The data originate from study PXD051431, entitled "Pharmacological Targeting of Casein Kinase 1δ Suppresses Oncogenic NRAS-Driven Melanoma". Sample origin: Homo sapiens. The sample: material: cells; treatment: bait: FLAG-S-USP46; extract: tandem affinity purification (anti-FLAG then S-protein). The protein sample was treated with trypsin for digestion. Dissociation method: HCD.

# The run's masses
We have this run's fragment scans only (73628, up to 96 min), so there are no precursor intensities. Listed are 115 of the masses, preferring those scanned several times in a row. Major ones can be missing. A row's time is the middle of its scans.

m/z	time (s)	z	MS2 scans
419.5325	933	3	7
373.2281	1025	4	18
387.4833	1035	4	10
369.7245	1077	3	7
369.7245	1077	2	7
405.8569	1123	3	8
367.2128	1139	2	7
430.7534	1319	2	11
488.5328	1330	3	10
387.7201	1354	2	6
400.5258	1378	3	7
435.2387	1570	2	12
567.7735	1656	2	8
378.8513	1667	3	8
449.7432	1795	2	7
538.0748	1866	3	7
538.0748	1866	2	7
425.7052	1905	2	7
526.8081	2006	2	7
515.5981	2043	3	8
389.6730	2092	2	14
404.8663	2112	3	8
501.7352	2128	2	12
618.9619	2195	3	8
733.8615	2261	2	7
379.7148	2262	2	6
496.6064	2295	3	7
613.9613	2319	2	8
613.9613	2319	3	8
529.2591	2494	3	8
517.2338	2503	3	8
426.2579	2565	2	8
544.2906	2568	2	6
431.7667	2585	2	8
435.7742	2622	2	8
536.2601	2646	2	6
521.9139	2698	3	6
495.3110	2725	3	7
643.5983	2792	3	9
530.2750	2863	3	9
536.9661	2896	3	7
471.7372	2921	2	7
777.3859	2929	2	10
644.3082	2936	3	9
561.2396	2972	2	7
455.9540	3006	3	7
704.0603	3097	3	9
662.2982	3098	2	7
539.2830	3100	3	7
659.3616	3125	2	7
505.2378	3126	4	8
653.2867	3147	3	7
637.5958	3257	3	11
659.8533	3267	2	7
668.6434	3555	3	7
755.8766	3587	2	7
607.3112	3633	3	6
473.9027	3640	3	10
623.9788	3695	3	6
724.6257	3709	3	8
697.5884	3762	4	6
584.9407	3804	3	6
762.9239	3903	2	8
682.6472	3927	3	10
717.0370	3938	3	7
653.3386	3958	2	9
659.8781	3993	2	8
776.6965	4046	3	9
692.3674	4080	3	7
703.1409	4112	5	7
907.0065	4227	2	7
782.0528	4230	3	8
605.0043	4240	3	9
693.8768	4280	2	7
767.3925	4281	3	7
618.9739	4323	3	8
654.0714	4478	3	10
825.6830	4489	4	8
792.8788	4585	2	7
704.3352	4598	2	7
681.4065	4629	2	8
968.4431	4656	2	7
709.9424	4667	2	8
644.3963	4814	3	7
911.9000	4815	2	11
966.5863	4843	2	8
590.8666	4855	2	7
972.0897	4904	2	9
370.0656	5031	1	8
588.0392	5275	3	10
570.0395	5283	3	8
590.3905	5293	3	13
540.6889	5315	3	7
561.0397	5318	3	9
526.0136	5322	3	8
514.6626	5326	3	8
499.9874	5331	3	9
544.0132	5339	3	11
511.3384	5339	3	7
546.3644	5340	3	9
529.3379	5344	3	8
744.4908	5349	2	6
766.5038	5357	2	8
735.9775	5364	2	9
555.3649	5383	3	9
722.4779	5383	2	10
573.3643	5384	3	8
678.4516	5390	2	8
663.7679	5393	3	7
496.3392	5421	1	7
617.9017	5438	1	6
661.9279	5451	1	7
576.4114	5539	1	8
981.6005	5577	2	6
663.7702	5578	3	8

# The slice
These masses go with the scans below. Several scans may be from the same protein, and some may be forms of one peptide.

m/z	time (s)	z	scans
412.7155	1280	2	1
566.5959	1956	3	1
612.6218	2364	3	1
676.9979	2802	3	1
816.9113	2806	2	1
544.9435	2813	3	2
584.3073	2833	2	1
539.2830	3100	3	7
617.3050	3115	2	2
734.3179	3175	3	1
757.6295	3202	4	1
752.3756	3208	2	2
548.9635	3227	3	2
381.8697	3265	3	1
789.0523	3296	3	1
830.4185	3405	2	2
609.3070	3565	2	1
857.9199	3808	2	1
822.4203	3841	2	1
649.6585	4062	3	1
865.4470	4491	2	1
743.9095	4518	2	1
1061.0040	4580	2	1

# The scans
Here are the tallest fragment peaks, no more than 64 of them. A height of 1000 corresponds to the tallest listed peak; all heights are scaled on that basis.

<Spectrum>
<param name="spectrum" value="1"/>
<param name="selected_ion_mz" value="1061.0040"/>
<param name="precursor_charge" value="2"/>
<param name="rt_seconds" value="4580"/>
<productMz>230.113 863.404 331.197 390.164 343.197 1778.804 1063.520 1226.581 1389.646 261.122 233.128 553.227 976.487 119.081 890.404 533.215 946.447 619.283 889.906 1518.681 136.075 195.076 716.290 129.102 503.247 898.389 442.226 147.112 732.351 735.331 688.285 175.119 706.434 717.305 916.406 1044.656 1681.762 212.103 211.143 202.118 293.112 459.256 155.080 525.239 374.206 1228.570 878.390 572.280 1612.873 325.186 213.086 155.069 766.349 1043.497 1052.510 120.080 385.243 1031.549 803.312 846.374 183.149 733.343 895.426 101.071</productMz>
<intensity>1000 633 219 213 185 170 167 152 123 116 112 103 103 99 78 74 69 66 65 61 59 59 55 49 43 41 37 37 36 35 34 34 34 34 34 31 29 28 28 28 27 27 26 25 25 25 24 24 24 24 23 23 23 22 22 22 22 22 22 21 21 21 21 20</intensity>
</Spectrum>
Fragment ions: 147.112 y1 +K | 331.197 y3 +PS | 459.256 y4 +Q | 619.283 y5 +C[Carbamidomethyl] | 766.349 y6 +F | 863.404 y7 +P | 976.487 y8 +L | 1063.520 y9 +S | 1226.581 y10 +Y | 1389.646 y11 +Y | 1518.681 y12 +E | 1681.762 y13 +Y | 1778.804 y14 +P | 889.906 y14^2 | 946.447 y15^2 +L | 230.113 b2 +TQ | 343.197 b3 +L | 732.351 b6 +PYE | 129.102 y1-H2O | 442.226 y4-NH3 | 846.374 y7-NH3 | 212.103 b2-H2O | 213.086 b2-NH3 | 325.186 b3-H2O | 878.390 b7-NH3 | 202.118 a2 | 183.149 int(LP-CO) | 211.143 int(LP) | 233.128 int(PY-CO) | 261.122 int(PY) | 293.112 int(YE) | 374.206 int(LPY) | 390.164 int(PYE) | 503.247 int(LPYE) | 533.215 int(PFC[Carbamidomethyl]Q) | 553.227 int(PYEY) | 716.290 int(PYEYY) | 717.305 int(PFC[Carbamidomethyl]QPS) | 101.071 Imm-Q | 120.080 Imm-F | 136.075 Imm-Y | 890.404 y14^2 13C
Candidate: TQLPYEYYSLPFC[Carbamidomethyl]QPSK, near certain, 99%

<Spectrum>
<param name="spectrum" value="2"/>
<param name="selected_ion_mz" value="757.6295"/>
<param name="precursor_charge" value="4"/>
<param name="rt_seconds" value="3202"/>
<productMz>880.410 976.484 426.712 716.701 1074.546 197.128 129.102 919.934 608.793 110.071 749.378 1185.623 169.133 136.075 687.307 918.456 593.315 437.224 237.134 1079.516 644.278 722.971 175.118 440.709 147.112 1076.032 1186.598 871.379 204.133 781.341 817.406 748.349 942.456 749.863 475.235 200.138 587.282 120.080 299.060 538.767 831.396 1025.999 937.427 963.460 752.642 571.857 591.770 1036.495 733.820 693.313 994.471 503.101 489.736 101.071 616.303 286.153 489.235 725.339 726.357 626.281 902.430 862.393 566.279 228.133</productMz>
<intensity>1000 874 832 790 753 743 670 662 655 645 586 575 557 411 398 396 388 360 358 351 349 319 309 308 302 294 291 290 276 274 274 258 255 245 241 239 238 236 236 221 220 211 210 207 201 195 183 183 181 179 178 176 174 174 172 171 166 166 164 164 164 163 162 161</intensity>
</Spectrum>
Fragment ions: 175.118 y1 +R | 817.406 y7 | 918.456 y8 +T | 1185.623 y11 +PAV | 593.315 y11^2 | 726.357 y13^2 +EH | 919.934 y16^2 +C[Carbamidomethyl]QV | 976.484 y17^2 +I | 1025.999 y18^2 +V | 1074.546 y19^2 +P | 716.701 y19^3 | 237.134 b2 +VH | 781.341 b7 | 880.410 b8 +V | 440.709 b8^2 | 489.235 b9^2 +P | 538.767 b10^2 +V | 286.153 y2-NH3 | 831.396 y15-NH3^2 | 862.393 b8-H2O | 101.071 Imm-Q | 110.071 Imm-H | 489.736 b9^2 13C
Candidate: VHKEDDGVPVIC[Carbamidomethyl]QVEHPAVTGNLQ[Deamidated]TQR, long shot, 30%; or VHKEDDGVPVIC[Carbamidomethyl]QVEHPAVTGNLQTQ[Deamidated]R, long shot, 30%; or VHKEDDGVPVIC[Carbamidomethyl]QVEHPAVTGN[Deamidated]LQTQR, long shot, 25%
These differ only in where the modification sits.

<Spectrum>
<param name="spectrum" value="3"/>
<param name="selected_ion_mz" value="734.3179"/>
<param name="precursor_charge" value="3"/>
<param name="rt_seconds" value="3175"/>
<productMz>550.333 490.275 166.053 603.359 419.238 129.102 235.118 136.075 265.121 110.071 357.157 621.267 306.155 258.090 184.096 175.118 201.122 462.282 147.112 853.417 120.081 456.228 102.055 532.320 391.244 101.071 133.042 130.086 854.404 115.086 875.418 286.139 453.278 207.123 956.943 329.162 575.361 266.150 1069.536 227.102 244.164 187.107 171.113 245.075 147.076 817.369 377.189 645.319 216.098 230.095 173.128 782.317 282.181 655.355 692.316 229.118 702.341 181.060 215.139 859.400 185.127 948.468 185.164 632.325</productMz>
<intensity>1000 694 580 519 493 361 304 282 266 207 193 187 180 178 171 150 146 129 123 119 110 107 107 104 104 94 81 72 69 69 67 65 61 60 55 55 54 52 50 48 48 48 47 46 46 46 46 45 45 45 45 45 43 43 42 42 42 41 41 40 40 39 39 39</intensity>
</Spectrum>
Fragment ions: 166.053 y1 +M[Oxidation] | 265.121 y2 +V | 621.267 y5 +PC[Carbamidomethyl]V | 645.319 b6 | 817.369 b8 +DG | 102.055 y1-CH4SO | 201.122 y2-CH4SO | 782.317 b15-NH3^2 | 101.071 Imm-Q | 133.042 Imm-C(cam)
Candidate: KLNSSDDGTQGC[Carbamidomethyl]M[Oxidation]GLPC[Carbamidomethyl]VVM[Oxidation], very likely, 90%

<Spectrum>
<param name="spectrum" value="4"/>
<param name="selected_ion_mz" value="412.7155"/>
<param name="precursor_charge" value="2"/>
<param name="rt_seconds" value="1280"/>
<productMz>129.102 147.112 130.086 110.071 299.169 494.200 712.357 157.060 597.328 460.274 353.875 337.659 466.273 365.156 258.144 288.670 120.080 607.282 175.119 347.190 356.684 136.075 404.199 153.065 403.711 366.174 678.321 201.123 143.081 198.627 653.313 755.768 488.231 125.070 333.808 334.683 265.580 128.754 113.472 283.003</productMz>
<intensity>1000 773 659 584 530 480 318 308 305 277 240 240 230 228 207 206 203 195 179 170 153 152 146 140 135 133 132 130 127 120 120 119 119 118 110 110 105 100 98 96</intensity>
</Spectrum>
Fragment ions: 147.112 y1 +K | 460.274 y4 +ELA | 597.328 y5 +H | 299.169 y5^2 | 157.060 b1 +[Formyl]-Q | 365.156 b3 +AH | 494.200 b4 +E | 607.282 b5 +L | 678.321 b6 +A | 129.102 y1-H2O | 130.086 y1-NH3 | 201.123 y2-NH3 | 403.711 p-H2O^2 | 404.199 p-NH3^2 | 110.071 Imm-H
Candidate: [Formyl]-QAHELAK, very likely, 90%

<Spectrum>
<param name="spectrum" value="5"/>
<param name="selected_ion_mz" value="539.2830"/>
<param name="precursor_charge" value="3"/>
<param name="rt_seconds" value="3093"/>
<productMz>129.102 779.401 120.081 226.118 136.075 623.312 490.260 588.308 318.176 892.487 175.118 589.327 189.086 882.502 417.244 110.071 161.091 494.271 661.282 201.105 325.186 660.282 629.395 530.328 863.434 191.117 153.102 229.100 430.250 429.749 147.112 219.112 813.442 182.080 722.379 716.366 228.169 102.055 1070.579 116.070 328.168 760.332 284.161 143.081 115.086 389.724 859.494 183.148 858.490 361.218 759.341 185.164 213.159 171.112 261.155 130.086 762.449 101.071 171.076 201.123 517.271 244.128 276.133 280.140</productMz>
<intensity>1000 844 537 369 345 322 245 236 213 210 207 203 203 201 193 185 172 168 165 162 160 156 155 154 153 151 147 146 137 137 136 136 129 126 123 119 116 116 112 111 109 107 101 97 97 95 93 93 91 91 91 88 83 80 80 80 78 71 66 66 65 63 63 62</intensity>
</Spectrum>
Fragment ions: 147.112 y1 +K | 261.155 y2 +N | 318.176 y3 +G | 417.244 y4 +V | 530.328 y5 +L | 629.395 y6 +V | 228.169 b2 +VK | 660.282 b6 | 129.102 y1-H2O | 130.086 y1-NH3 | 244.128 y2-NH3 | 325.186 b3-H2O
Candidate: VKDSDDVPMVLVGNK, very likely, 90%

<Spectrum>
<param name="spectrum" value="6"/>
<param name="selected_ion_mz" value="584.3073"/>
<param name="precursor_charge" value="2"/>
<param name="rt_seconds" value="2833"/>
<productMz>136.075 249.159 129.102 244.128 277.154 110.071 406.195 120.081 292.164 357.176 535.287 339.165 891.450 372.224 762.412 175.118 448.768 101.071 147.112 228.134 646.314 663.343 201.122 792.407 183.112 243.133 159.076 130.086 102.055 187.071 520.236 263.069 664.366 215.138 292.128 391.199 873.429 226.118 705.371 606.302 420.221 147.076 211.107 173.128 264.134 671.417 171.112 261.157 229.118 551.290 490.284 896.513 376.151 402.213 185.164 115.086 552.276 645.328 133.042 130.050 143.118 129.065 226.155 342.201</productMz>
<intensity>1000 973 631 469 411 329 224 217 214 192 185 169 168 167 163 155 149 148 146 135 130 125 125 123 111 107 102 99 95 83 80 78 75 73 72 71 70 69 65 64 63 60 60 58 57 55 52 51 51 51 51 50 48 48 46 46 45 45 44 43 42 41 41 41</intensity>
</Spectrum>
Fragment ions: 147.076 y1 +Q | 244.128 y2 +P | 372.224 y3 +K | 535.287 y4 +Y | 663.343 y5 +Q | 762.412 y6 +V | 891.450 y7 +E | 277.154 b2 +YL | 406.195 b3 +E | 129.065 y1-H2O | 130.050 y1-NH3 | 226.118 y2-H2O | 646.314 y5-NH3 | 249.159 a2 | 201.122 int(EV-CO) | 211.107 int(EV-H2O) | 215.138 int(LE-CO) | 226.155 int(KP) | 228.134 int(VQ) | 229.118 int(EV) | 243.133 int(LE) | 264.134 int(QY-CO) | 292.128 int(QY) | 292.164 int(YK) | 339.165 int(EVQ-H2O) | 342.201 int(LEV) | 357.176 int(EVQ) | 391.199 int(VQY) | 420.221 int(QYK) | 520.236 int(EVQY) | 101.071 Imm-Q | 102.055 Imm-E | 136.075 Imm-Y
Candidate: YLEVQYKPQ, near certain, 99%

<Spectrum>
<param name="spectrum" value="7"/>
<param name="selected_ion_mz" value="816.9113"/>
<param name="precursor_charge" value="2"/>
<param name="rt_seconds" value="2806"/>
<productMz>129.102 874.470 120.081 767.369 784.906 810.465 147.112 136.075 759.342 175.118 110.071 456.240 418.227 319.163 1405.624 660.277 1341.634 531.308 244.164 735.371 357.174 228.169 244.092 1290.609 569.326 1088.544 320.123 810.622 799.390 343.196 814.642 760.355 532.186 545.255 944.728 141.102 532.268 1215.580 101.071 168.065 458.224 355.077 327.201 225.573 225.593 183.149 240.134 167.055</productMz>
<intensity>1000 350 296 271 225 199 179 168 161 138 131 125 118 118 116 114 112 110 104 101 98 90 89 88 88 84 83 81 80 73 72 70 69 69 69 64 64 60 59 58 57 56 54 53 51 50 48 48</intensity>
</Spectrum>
Compared with scan 5, this peptide measures about 16.98 Da heavier. Recurring here: that scan's b2, b6 and y1.
Fragment ions: 147.112 y1 +K | 319.163 y3 +GN[Deamidated] | 418.227 y4 +V | 531.308 y5 +L | 874.470 y8 +PM[Oxidation]V | 1088.544 y10 +DV | 1290.609 y12 +SD | 1405.624 y13 +D | 767.369 y14^2 +K | 228.169 b2 +VK | 343.196 b3 +D | 545.255 b5 +SD | 660.277 b6 +D | 759.342 b7 +V | 1215.580 b11 | 129.102 y1-H2O | 810.465 y8-CH4SO | 1341.634 y13-CH4SO | 735.371 y14-CH4SO^2 | 784.906 p-CH4SO^2
Candidate: VKDSDDVPM[Oxidation]VLVGN[Deamidated]K, very likely, 95%

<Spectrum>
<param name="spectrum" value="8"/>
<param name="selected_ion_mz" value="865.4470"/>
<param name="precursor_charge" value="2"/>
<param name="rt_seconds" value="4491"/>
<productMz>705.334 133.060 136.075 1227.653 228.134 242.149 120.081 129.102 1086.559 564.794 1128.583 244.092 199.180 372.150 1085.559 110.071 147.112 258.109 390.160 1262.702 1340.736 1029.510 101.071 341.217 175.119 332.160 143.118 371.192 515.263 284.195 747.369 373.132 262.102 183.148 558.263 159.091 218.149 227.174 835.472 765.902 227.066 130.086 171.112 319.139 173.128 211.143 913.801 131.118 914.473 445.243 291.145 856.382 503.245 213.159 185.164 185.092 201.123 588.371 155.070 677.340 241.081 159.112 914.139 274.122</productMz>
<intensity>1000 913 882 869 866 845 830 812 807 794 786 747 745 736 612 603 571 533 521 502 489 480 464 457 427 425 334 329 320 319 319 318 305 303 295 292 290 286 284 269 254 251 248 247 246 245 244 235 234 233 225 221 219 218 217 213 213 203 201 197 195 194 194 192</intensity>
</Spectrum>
Fragment ions: 133.060 y1 +N | 262.102 y2 +E | 390.160 y3 +Q | 503.245 y4 +I | 558.263 b5 | 705.334 b6 +F | 1029.510 b9 +PIN | 515.263 b9^2 | 1128.583 b10 +V | 564.794 b10^2 | 1227.653 b11 +V | 1340.736 b12 +I | 244.092 y2-H2O | 372.150 y3-H2O | 373.132 y3-NH3 | 332.160 b3-H2O | 159.112 a2 | 677.340 a6 | 183.148 int(PI-CO) | 185.164 int(VI-CO) | 211.143 int(PI) | 213.159 int(VI) | 228.134 int(IN) | 242.149 int(IQ) | 258.109 int(QE) | 341.217 int(VIQ) | 371.192 int(IQE) | 101.071 Imm-Q | 110.071 Imm-H | 120.081 Imm-F | 136.075 Imm-Y
Candidate: SVYAHFPINVVIQEN, near certain, 99%

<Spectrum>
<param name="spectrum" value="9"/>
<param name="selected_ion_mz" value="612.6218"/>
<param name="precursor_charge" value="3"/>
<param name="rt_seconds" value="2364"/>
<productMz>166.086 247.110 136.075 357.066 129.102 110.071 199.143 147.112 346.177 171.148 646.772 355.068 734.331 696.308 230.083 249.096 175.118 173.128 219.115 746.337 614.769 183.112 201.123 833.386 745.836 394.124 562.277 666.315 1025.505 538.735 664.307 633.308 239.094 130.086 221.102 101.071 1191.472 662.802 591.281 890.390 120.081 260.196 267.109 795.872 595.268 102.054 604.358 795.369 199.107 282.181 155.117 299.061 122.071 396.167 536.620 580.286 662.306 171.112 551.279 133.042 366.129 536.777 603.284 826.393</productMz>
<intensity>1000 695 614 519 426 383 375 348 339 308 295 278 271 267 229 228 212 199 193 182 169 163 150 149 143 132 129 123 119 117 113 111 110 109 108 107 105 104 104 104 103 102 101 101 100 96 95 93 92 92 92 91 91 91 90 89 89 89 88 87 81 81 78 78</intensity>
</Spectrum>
Fragment ions: 147.112 y1 +K | 260.196 y2 +L | 551.279 y5 +GSM[Oxidation] | 666.315 y6 +D | 890.390 y8 +SH | 538.735 y10^2 +GE | 1191.472 y11 +D | 646.772 y12^2 +T | 696.308 y13^2 +V | 745.836 y14^2 +V | 795.369 y15^2 +V | 247.110 b2 +VM[Oxidation] | 346.177 b3 +V | 129.102 y1-H2O | 130.086 y1-NH3 | 614.769 y12-CH4SO^2 | 664.307 y13-CH4SO^2 | 183.112 b2-CH4SO | 282.181 b3-CH4SO | 662.802 b13-H2O^2 | 219.115 a2 | 102.054 Imm-E | 110.071 Imm-H | 746.337 y14^2 13C | 795.872 y15^2 13C
Candidate: VM[Oxidation]VVVTDGESHDGSM[Oxidation]LK, near certain, 99%

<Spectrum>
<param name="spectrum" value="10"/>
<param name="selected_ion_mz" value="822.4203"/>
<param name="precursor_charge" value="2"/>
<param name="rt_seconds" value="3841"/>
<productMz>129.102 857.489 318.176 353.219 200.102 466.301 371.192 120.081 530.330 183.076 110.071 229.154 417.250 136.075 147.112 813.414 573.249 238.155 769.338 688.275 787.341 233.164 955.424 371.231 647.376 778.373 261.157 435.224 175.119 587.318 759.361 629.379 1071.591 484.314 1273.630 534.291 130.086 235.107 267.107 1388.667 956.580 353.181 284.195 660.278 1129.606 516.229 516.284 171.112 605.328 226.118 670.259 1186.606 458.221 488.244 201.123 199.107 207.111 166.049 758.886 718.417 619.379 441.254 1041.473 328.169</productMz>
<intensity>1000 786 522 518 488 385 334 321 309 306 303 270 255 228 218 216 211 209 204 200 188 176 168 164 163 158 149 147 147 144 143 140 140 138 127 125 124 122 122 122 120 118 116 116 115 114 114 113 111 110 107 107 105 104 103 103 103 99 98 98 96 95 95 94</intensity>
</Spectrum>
Relative to scan 5, the neutral mass is about 28.00 Da heavier. The peaks in common include scan 5's y1, y2, y3, y4 and y5. Shifted by that mass: scan 5's b6 to 688.275.
Fragment ions: 147.112 y1 +K | 261.157 y2 +N | 318.176 y3 +G | 417.250 y4 +V | 530.330 y5 +L | 857.489 y8 +PMV | 1071.591 y10 +DV | 1186.606 y11 +D | 1273.630 y12 +S | 1388.667 y13 +D | 758.886 y14^2 +K | 371.192 b3 +[Formyl]-VKD | 458.221 b4 +S | 573.249 b5 +D | 688.275 b6 +D | 787.341 b7 +V | 129.102 y1-H2O | 130.086 y1-NH3 | 238.155 b2-H2O | 353.181 b3-H2O | 670.259 b6-H2O | 769.338 b7-H2O | 660.278 a6 | 813.414 p-H2O^2 | 328.169 int(VPM) | 441.254 int(PMVL)
Candidate: [Formyl]-VKDSDDVPMVLVGNK, very likely, 90%

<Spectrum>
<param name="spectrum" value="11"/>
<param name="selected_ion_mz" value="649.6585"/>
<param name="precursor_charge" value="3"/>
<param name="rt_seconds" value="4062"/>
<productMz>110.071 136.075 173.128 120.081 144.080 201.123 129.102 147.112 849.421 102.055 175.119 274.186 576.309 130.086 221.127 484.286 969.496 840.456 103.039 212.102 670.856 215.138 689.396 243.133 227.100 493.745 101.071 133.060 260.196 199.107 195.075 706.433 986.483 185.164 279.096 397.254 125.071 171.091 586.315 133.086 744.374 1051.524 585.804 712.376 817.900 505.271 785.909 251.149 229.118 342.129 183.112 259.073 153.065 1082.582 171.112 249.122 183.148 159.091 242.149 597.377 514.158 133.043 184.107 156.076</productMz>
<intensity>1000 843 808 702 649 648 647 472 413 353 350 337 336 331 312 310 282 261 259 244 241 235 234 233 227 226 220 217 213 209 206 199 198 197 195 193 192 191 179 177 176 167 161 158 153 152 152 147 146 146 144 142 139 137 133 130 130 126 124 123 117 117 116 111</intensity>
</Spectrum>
Fragment ions: 175.119 y1 +R | 505.271 y5 | 576.309 y6 +A | 689.396 y7 +I | 849.421 y8 +C[Carbamidomethyl] | 986.483 y9 +H | 493.745 y9^2 | 585.804 y11^2 +AL | 670.856 y13^2 +GL | 744.374 y14^2 +M[Oxidation] | 817.900 y15^2 +F | 212.102 b2 +NP | 712.376 y14-CH4SO^2 | 785.909 y15-CH4SO^2 | 195.075 b2-NH3 | 184.107 a2 | 242.149 int(GLA) | 110.071 Imm-H | 120.081 Imm-F | 133.043 Imm-C(cam)
Candidate: NPTFM[Oxidation]GLALHC[Carbamidomethyl]IASVGSR, near certain, 99%

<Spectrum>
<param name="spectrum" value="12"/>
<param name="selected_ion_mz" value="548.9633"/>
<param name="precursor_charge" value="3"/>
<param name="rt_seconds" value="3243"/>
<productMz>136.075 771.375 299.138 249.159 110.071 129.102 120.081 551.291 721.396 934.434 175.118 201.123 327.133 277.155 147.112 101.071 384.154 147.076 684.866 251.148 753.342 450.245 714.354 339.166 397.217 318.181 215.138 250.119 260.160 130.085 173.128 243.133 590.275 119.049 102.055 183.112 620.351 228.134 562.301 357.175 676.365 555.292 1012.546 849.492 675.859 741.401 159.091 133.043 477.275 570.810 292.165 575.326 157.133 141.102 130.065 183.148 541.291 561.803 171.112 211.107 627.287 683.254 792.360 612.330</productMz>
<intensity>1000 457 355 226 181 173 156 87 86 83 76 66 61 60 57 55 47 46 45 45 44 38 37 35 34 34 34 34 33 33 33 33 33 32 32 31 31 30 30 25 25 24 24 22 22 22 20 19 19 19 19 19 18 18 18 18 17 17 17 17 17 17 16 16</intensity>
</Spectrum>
Relative to scan 6, the neutral mass is about 477.27 Da heavier. The peaks in common include scan 6's b2 and y1. Moved by the same mass: that scan's y2 to 721.396 (y6 here), y3 to 849.492 (y7 here), y4 to 1012.546 (y8 here).
Fragment ions: 147.076 y1 +Q | 260.160 y2 +I | 397.217 y3 +H | 721.396 y6 +PQV | 849.492 y7 +K | 1012.546 y8 +Y | 570.810 y9^2 +Q | 620.351 y10^2 +V | 684.866 y11^2 +E | 741.401 y12^2 +L | 277.155 b2 +YL | 243.133 y2-NH3 | 562.301 y9-NH3^2 | 675.859 y11-H2O^2 | 249.159 a2 | 228.134 int(VQ) | 251.148 int(HI) | 292.165 int(YK) | 339.166 int(EVQ-H2O) | 357.175 int(EVQ) | 575.326 int(PQVHI) | 101.071 Imm-Q | 102.055 Imm-E | 110.071 Imm-H | 136.075 Imm-Y | 676.365 y11-H2O^2 13C
Candidate: YLEVQYKPQVHIQ, near certain, 99%

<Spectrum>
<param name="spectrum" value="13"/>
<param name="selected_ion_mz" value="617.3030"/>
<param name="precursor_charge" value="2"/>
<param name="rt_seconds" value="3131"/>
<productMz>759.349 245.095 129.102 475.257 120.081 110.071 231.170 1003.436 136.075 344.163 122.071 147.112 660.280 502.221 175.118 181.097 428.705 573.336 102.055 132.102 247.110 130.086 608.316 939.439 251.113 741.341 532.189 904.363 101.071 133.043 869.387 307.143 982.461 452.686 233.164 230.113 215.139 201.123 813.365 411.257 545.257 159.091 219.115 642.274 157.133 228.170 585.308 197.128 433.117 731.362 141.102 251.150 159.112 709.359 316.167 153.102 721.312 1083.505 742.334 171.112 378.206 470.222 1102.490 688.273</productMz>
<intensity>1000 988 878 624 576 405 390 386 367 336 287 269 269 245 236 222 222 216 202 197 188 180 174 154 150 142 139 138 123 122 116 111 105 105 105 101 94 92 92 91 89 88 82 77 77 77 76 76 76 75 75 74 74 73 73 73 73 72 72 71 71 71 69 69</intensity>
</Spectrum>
Against scan 7, the neutral mass is about 399.22 Da lighter. Shared peaks include that scan's b2, b5, b6 and b7. Shifted by that mass: scan 7's y8 to 475.257 (y4 here).
Fragment ions: 132.102 y1 +L | 231.170 y2 +V | 378.206 y3 +M[Oxidation] | 475.257 y4 +P | 228.170 b2 +VK | 545.257 b5 +DSD | 660.280 b6 +D | 759.349 b7 +V | 428.705 b8^2 +P | 1003.436 b9 +M[Oxidation] | 502.221 b9^2 | 1102.490 b10 +V | 411.257 y4-CH4SO | 642.274 b6-H2O | 741.341 b7-H2O | 939.439 b9-CH4SO | 585.308 p-CH4SO^2 | 344.163 int(VPM[Oxidation]) | 433.117 int(DSDD)
Candidate: VKDSDDVPM[Oxidation]VL, near certain, 98%

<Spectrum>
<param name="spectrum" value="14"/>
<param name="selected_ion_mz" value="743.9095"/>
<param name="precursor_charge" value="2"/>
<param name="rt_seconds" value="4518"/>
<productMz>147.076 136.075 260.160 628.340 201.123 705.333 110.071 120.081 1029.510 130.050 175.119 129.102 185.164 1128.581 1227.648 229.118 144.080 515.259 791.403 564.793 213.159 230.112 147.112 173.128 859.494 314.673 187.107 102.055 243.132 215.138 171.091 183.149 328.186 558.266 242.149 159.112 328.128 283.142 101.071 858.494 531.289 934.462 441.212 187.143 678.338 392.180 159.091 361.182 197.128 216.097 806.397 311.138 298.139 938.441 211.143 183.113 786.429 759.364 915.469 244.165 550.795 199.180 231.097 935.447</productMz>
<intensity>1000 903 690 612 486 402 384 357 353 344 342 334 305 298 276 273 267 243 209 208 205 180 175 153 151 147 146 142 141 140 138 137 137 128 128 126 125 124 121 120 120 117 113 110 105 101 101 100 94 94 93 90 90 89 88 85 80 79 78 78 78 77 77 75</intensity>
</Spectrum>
Compared with scan 8, the neutral mass is about 243.08 Da lighter. The peaks in common include scan 8's b5, b6, b9, b9^2, b10, b10^2 and b11.
Fragment ions: 147.076 y1 +Q | 260.160 y2 +I | 187.107 b2 +SV | 558.266 b5 +YAH | 705.333 b6 +F | 915.469 b8 +PI | 1029.510 b9 +N | 515.259 b9^2 | 1128.581 b10 +V | 564.793 b10^2 | 1227.648 b11 +V | 130.050 y1-NH3 | 242.149 y2-H2O | 243.132 y2-NH3 | 159.112 a2 | 183.149 int(PI-CO) | 185.164 int(VI-CO) | 211.143 int(PI) | 213.159 int(VI) | 101.071 Imm-Q | 110.071 Imm-H | 120.081 Imm-F | 136.075 Imm-Y
Candidate: SVYAHFPINVVIQ, near certain, 99%

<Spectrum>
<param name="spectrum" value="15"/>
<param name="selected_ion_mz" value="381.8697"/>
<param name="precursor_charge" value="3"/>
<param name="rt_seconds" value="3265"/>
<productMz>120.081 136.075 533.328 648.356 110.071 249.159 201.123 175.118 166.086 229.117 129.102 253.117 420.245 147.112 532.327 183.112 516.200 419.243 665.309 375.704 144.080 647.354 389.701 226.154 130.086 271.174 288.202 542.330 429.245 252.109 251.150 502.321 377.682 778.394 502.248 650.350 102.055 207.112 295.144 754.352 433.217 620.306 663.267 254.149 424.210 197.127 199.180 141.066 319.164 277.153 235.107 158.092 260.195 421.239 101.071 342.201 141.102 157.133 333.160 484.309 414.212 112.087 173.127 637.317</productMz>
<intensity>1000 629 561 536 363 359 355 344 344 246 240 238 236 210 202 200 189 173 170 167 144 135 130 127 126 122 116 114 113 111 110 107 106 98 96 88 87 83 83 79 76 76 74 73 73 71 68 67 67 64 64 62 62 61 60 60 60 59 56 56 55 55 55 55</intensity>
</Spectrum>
Fragment ions: 166.086 y1 +F | 253.117 y2 +S | 754.352 y6 | 377.682 y6^2 | 277.153 b2 +IY | 778.394 b6 | 389.701 b6^2 | 235.107 y2-H2O | 249.159 a2 | 414.212 int(YLH) | 502.248 int(LHNH) | 110.071 Imm-H | 120.081 Imm-F | 136.075 Imm-Y
Candidate: IYLHNHLSF, likely, 75%

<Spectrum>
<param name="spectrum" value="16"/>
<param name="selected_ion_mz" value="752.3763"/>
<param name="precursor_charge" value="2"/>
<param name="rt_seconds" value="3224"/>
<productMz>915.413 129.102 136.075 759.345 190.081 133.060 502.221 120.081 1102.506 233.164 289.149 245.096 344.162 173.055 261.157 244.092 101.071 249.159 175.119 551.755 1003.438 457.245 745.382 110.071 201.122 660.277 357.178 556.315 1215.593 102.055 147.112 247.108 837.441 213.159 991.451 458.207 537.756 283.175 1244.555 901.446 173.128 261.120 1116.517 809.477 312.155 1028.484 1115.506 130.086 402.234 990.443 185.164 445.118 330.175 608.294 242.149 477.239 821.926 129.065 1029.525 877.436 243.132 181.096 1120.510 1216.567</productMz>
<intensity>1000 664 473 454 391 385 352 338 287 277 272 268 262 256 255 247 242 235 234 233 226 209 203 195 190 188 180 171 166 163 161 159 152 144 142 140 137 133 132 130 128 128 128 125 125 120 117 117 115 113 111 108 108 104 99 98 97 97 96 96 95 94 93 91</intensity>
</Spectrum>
Relative to scan 13, the neutral mass is about 270.15 Da heavier. Shared peaks include scan 13's b6, b7, b9, b9^2 and b10.
Fragment ions: 133.060 y1 +N | 190.081 y2 +G | 289.149 y3 +V | 402.234 y4 +L | 745.382 y7 +PM[Oxidation]V | 660.277 b6 | 759.345 b7 +V | 1003.438 b9 +PM[Oxidation] | 502.221 b9^2 | 1102.506 b10 +V | 551.755 b10^2 | 1215.593 b11 +L | 608.294 b11^2 | 173.055 y2-NH3 | 312.155 int(DVP) | 344.162 int(VPM[Oxidation]) | 457.245 int(PM[Oxidation]VL) | 556.315 int(PM[Oxidation]VLV)
Candidate: VKDSDDVPM[Oxidation]VLVGN, near certain, 98%

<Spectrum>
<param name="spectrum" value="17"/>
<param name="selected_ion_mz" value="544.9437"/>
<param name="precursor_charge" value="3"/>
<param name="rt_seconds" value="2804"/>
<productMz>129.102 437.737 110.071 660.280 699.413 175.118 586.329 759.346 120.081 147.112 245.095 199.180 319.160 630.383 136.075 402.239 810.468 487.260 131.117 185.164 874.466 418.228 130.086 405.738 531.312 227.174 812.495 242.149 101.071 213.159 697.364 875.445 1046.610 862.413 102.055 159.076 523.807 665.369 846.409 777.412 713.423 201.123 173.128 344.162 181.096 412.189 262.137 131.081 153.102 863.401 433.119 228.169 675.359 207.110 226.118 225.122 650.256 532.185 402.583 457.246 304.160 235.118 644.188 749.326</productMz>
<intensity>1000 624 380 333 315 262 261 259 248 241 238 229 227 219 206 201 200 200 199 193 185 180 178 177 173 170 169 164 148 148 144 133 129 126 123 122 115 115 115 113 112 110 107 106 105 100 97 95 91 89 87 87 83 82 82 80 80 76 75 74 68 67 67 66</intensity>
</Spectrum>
Same neutral mass as scan 7, in a different charge state and at about the same time. Shared peaks include scan 7's b2, b6, b7, y1, y3, y4, y5 and y8.
Fragment ions: 147.112 y1 +K | 262.137 y2 +N[Deamidated] | 319.160 y3 +G | 418.228 y4 +V | 531.312 y5 +L | 630.383 y6 +V | 777.412 y7 +M[Oxidation] | 874.466 y8 +P | 437.737 y8^2 | 228.169 b2 +VK | 660.280 b6 | 759.346 b7 +V | 129.102 y1-H2O | 130.086 y1-NH3 | 810.468 y8-CH4SO | 405.738 y8-CH4SO^2 | 344.162 int(VPM[Oxidation]) | 433.119 int(DSDD) | 457.246 int(PM[Oxidation]VL)
Candidate: VKDSDDVPM[Oxidation]VLVGN[Deamidated]K, near certain, 99%

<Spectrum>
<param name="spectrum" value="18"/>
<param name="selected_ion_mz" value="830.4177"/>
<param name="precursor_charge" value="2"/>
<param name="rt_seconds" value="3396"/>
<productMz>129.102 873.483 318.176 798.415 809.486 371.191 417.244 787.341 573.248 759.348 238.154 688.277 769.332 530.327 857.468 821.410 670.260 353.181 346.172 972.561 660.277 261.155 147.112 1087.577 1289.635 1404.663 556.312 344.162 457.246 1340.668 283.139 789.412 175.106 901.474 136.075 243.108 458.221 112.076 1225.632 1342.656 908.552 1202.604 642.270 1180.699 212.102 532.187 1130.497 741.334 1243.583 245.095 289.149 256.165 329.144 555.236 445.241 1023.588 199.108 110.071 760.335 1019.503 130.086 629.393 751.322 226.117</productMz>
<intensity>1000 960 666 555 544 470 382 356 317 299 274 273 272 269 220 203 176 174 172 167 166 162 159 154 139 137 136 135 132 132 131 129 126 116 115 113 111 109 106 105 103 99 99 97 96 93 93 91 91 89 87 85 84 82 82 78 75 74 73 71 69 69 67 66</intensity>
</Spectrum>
Relative to scan 10, the neutral mass is about 15.99 Da heavier. The peaks in common include scan 10's b5, b6, b7, y1, y2, y3, y4 and y5. Shifted by that mass: that scan's y8 to 873.483, y10 to 1087.577, y11 to 1202.604, y12 to 1289.635, y13 to 1404.663.
Fragment ions: 147.112 y1 +K | 261.155 y2 +N | 318.176 y3 +G | 417.244 y4 +V | 530.327 y5 +L | 629.393 y6 +V | 873.483 y8 +PM[Oxidation] | 1087.577 y10 +DV | 1202.604 y11 +D | 1289.635 y12 +S | 1404.663 y13 +D | 256.165 b2 +[Formyl]-VK | 371.191 b3 +D | 458.221 b4 +S | 573.248 b5 +D | 688.277 b6 +D | 787.341 b7 +V | 1130.497 b10 +PM[Oxidation]V | 1243.583 b11 +L | 1342.656 b12 +V | 129.102 y1-H2O | 130.086 y1-NH3 | 809.486 y8-CH4SO | 908.552 y9-CH4SO | 1225.632 y12-CH4SO | 1340.668 y13-CH4SO | 238.154 b2-H2O | 353.181 b3-H2O | 555.236 b5-H2O | 670.260 b6-H2O | 769.332 b7-H2O | 660.277 a6 | 759.348 a7 | 798.415 p-CH4SO^2 | 821.410 p-H2O^2 | 245.095 int(PM[Oxidation]) | 344.162 int(VPM[Oxidation]) | 457.246 int(PM[Oxidation]VL) | 556.312 int(PM[Oxidation]VLV)
Candidate: [Formyl]-VKDSDDVPM[Oxidation]VLVGNK, very likely, 90%

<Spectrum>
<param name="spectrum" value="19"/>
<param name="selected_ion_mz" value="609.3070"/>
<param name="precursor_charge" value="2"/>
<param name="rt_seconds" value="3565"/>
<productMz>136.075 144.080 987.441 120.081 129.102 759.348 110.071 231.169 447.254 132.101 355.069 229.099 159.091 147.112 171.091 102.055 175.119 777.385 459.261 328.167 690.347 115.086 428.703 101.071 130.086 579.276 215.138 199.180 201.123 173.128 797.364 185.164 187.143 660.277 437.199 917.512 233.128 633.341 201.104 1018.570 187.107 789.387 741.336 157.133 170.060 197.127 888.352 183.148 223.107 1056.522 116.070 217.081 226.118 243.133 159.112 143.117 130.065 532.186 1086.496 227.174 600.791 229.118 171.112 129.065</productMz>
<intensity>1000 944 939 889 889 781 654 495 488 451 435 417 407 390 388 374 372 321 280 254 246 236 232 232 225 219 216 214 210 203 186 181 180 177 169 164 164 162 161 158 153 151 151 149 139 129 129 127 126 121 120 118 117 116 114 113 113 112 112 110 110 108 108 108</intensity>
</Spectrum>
Against scan 13, this peptide measures about 15.99 Da lighter. The peaks in common include that scan's b6, b7, b8^2, y1 and y2. Moved by the same mass: scan 13's b9 to 987.441, b10 to 1086.496, y4 to 459.261.
Fragment ions: 132.101 y1 +L | 231.169 y2 +V | 459.261 y4 +PM | 660.277 b6 | 759.348 b7 +V | 428.703 b8^2 +P | 987.441 b9 +M | 1086.496 b10 +V | 741.336 b7-H2O | 600.791 p-NH3^2 | 328.167 int(VPM)
Candidate: VKDSDDVPMVL, near certain, 99%

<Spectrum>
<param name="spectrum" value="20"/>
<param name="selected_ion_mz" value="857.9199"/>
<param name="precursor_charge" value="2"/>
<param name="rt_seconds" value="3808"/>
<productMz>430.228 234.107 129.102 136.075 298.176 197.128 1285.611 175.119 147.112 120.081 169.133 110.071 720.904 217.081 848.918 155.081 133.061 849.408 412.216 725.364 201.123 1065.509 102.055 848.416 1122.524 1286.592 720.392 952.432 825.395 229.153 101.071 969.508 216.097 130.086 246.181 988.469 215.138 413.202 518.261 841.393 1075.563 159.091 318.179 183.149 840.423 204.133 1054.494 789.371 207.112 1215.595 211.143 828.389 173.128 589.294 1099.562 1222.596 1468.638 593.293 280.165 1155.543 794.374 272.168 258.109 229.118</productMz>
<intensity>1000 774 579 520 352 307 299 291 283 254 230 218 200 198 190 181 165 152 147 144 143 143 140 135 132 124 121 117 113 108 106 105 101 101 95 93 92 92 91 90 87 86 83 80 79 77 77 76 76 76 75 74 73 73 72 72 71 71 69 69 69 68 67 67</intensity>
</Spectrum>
Fragment ions: 133.061 y1 +N | 234.107 y2 +T | 430.228 y4 +PV | 593.293 y5 +Y | 518.261 b4 | 589.294 b5 +A | 789.371 b7 +EA | 952.432 b8 +Y | 1065.509 b9 +L | 1122.524 b10 +G | 1285.611 b11 +Y | 216.097 y2-H2O | 217.081 y2-NH3 | 412.216 y4-H2O | 413.202 y4-NH3 | 848.918 p-H2O^2 | 849.408 p-NH3^2 | 169.133 int(PV-CO) | 173.128 int(VT-CO) | 197.128 int(PV) | 201.123 int(VT) | 280.165 int(PVT-H2O) | 298.176 int(PVT) | 102.055 Imm-E | 136.075 Imm-Y
Candidate: M[Oxidation]KEIAEAYLGYPVTN, near certain, 99%

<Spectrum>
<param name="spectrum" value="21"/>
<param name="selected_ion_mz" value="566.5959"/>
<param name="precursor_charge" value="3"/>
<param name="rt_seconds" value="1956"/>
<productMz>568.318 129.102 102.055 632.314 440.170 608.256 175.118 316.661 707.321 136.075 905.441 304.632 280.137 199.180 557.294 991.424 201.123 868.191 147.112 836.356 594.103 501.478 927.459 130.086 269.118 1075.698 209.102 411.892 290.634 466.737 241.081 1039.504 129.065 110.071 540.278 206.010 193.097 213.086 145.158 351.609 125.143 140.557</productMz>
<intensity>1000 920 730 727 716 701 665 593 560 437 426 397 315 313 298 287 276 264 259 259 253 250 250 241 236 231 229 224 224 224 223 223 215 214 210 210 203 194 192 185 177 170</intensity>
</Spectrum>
Fragment ions: 175.118 y1 +R | 632.314 y5 | 316.661 y5^2 | 209.102 b2 +AH | 280.137 b3 +A | 440.170 b4 +C[Carbamidomethyl] | 269.118 b5^2 +P | 608.256 b6 +A | 304.632 b6^2 | 707.321 b7 +V | 836.356 b8 +E | 568.318 y5-CH4SO | 102.055 Imm-E | 110.071 Imm-H
Candidate: AHAC[Carbamidomethyl]PAVEETPM[Oxidation]NVR, near certain, 99%

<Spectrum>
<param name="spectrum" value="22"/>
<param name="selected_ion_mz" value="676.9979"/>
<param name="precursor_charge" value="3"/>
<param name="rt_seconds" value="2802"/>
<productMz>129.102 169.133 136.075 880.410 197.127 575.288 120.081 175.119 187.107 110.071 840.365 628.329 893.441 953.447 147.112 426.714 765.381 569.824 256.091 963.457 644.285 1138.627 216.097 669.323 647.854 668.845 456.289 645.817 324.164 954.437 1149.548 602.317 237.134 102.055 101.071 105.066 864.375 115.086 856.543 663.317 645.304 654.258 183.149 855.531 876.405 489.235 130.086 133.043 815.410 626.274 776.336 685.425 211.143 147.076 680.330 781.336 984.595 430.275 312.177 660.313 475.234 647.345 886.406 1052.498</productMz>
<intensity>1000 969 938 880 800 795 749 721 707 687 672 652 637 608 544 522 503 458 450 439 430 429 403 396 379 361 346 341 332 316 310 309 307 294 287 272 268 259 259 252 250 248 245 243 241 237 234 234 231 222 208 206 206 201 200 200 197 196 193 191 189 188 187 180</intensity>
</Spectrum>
Fragment ions: 187.107 y2 +PA | 324.164 y3 +H | 680.330 y6 +QVE | 840.365 y7 +C[Carbamidomethyl] | 953.447 y8 +I | 575.288 y10^2 +PV | 237.134 b2 +VH | 781.336 b7 | 880.410 b8 +V | 489.235 b9^2 +P | 663.317 y6-NH3 | 101.071 Imm-Q | 102.055 Imm-E | 110.071 Imm-H | 133.043 Imm-C(cam)
Candidate: VHKEDDGVPVIC[Carbamidomethyl]QVEHPA, near certain, 99%

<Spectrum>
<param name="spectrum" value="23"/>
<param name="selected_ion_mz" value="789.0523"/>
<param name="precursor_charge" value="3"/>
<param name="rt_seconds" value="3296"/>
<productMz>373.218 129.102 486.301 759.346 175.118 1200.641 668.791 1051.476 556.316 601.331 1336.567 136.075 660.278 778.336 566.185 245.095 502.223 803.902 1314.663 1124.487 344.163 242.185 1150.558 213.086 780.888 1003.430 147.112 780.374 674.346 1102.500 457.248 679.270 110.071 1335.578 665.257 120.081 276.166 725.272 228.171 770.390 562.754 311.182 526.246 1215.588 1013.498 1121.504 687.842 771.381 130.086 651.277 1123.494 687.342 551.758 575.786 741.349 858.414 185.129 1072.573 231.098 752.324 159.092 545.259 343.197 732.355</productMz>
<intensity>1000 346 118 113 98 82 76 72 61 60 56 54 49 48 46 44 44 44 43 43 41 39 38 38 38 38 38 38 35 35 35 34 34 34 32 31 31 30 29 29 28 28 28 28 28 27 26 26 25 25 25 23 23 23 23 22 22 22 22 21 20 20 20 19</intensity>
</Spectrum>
Relative to scan 16, this peptide measures about 861.40 Da heavier. Shared peaks include scan 16's b6, b7, b9, b9^2, b10, b10^2 and b11. Moved by the same mass: that scan's y2 to 1051.476 (y9 here), y3 to 1150.558 (y10 here).
Fragment ions: 175.118 y1 +R | 276.166 y2 +T | 373.218 y3 +P | 486.301 y4 +L | 601.331 y5 +D | 752.324 y6 +C[Trioxidation] | 1051.476 y9 +GNK | 526.246 y9^2 | 1150.558 y10 +V | 575.786 y10^2 | 803.902 y14^2 | 228.171 b2 +VK | 343.197 b3 +D | 545.259 b5 +SD | 660.278 b6 +D | 759.346 b7 +V | 1003.430 b9 +PM[Oxidation] | 502.223 b9^2 | 1102.500 b10 +V | 551.758 b10^2 | 1215.588 b11 +L | 1314.663 b12 +V | 741.349 b7-H2O | 245.095 int(PM[Oxidation]) | 344.163 int(VPM[Oxidation]) | 457.248 int(PM[Oxidation]VL) | 556.316 int(PM[Oxidation]VLV)
Candidate: VKDSDDVPM[Oxidation]VLVGNKC[Trioxidation]DLPTR, very likely, 90%

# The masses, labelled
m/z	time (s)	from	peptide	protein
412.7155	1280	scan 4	[Formyl]-QAHELAK	NRAS
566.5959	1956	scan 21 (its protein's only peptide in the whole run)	AHAC[Carbamidomethyl]PAVEETPM[Oxidation]NVR	GPR50 (rests on one peptide)
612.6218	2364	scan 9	VM[Oxidation]VVVTDGESHDGSM[Oxidation]LK	ITGA2
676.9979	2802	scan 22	VHKEDDGVPVIC[Carbamidomethyl]QVEHPA	CADM1
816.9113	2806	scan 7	VKDSDDVPM[Oxidation]VLVGN[Deamidated]K	NRAS (or a close relative)
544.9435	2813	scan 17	VKDSDDVPM[Oxidation]VLVGN[Deamidated]K	NRAS (or a close relative)
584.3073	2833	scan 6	YLEVQYKPQ	CADM1
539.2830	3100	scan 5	VKDSDDVPMVLVGNK	NRAS (or a close relative)
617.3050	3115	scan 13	VKDSDDVPM[Oxidation]VL	NRAS (or a close relative)
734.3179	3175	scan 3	KLNSSDDGTQGC[Carbamidomethyl]M[Oxidation]GLPC[Carbamidomethyl]VVM[Oxidation]	NRAS
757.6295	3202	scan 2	VHKEDDGVPVIC[Carbamidomethyl]QVEHPAVTGNLQ[Deamidated]TQR (site uncertain)	CADM1
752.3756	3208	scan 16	VKDSDDVPM[Oxidation]VLVGN	NRAS (or a close relative)
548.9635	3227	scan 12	YLEVQYKPQVHIQ	CADM1
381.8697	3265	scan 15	IYLHNHLSF (uncertain)	TM9SF4, if the peptide is right
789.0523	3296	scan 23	VKDSDDVPM[Oxidation]VLVGNKC[Trioxidation]DLPTR	NRAS
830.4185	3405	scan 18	[Formyl]-VKDSDDVPM[Oxidation]VLVGNK	NRAS (or a close relative)
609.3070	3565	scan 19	VKDSDDVPMVL	NRAS (or a close relative)
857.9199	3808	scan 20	M[Oxidation]KEIAEAYLGYPVTN	HSPA1A
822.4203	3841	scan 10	[Formyl]-VKDSDDVPMVLVGNK	NRAS (or a close relative)
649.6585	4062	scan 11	NPTFM[Oxidation]GLALHC[Carbamidomethyl]IASVGSR	AP2A2
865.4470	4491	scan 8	SVYAHFPINVVIQEN	RPL9
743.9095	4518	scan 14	SVYAHFPINVVIQ	RPL9
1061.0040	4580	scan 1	TQLPYEYYSLPFC[Carbamidomethyl]QPSK	TM9SF4

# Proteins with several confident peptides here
- Scans 2, 6, 12 and 22: 4 peptides of Cell adhesion molecule 1 (CADM1, Q9BY67). These scans cover residues 209-248 of its 442 residues.
- Scans 3, 4, 5, 7, 10, 13, 16, 17, 18, 19 and 23: 6 peptides of GTPase NRas (NRAS, P01111). These scans cover residues 103-123, 129-135 and 170-189 of its 189 residues. 3 of the peptides could also come from a close relative.
- Scans 8 and 14: 2 peptides of Large ribosomal subunit protein uL6 (RPL9, P32969). These scans cover residues 94-108 of its 192 residues.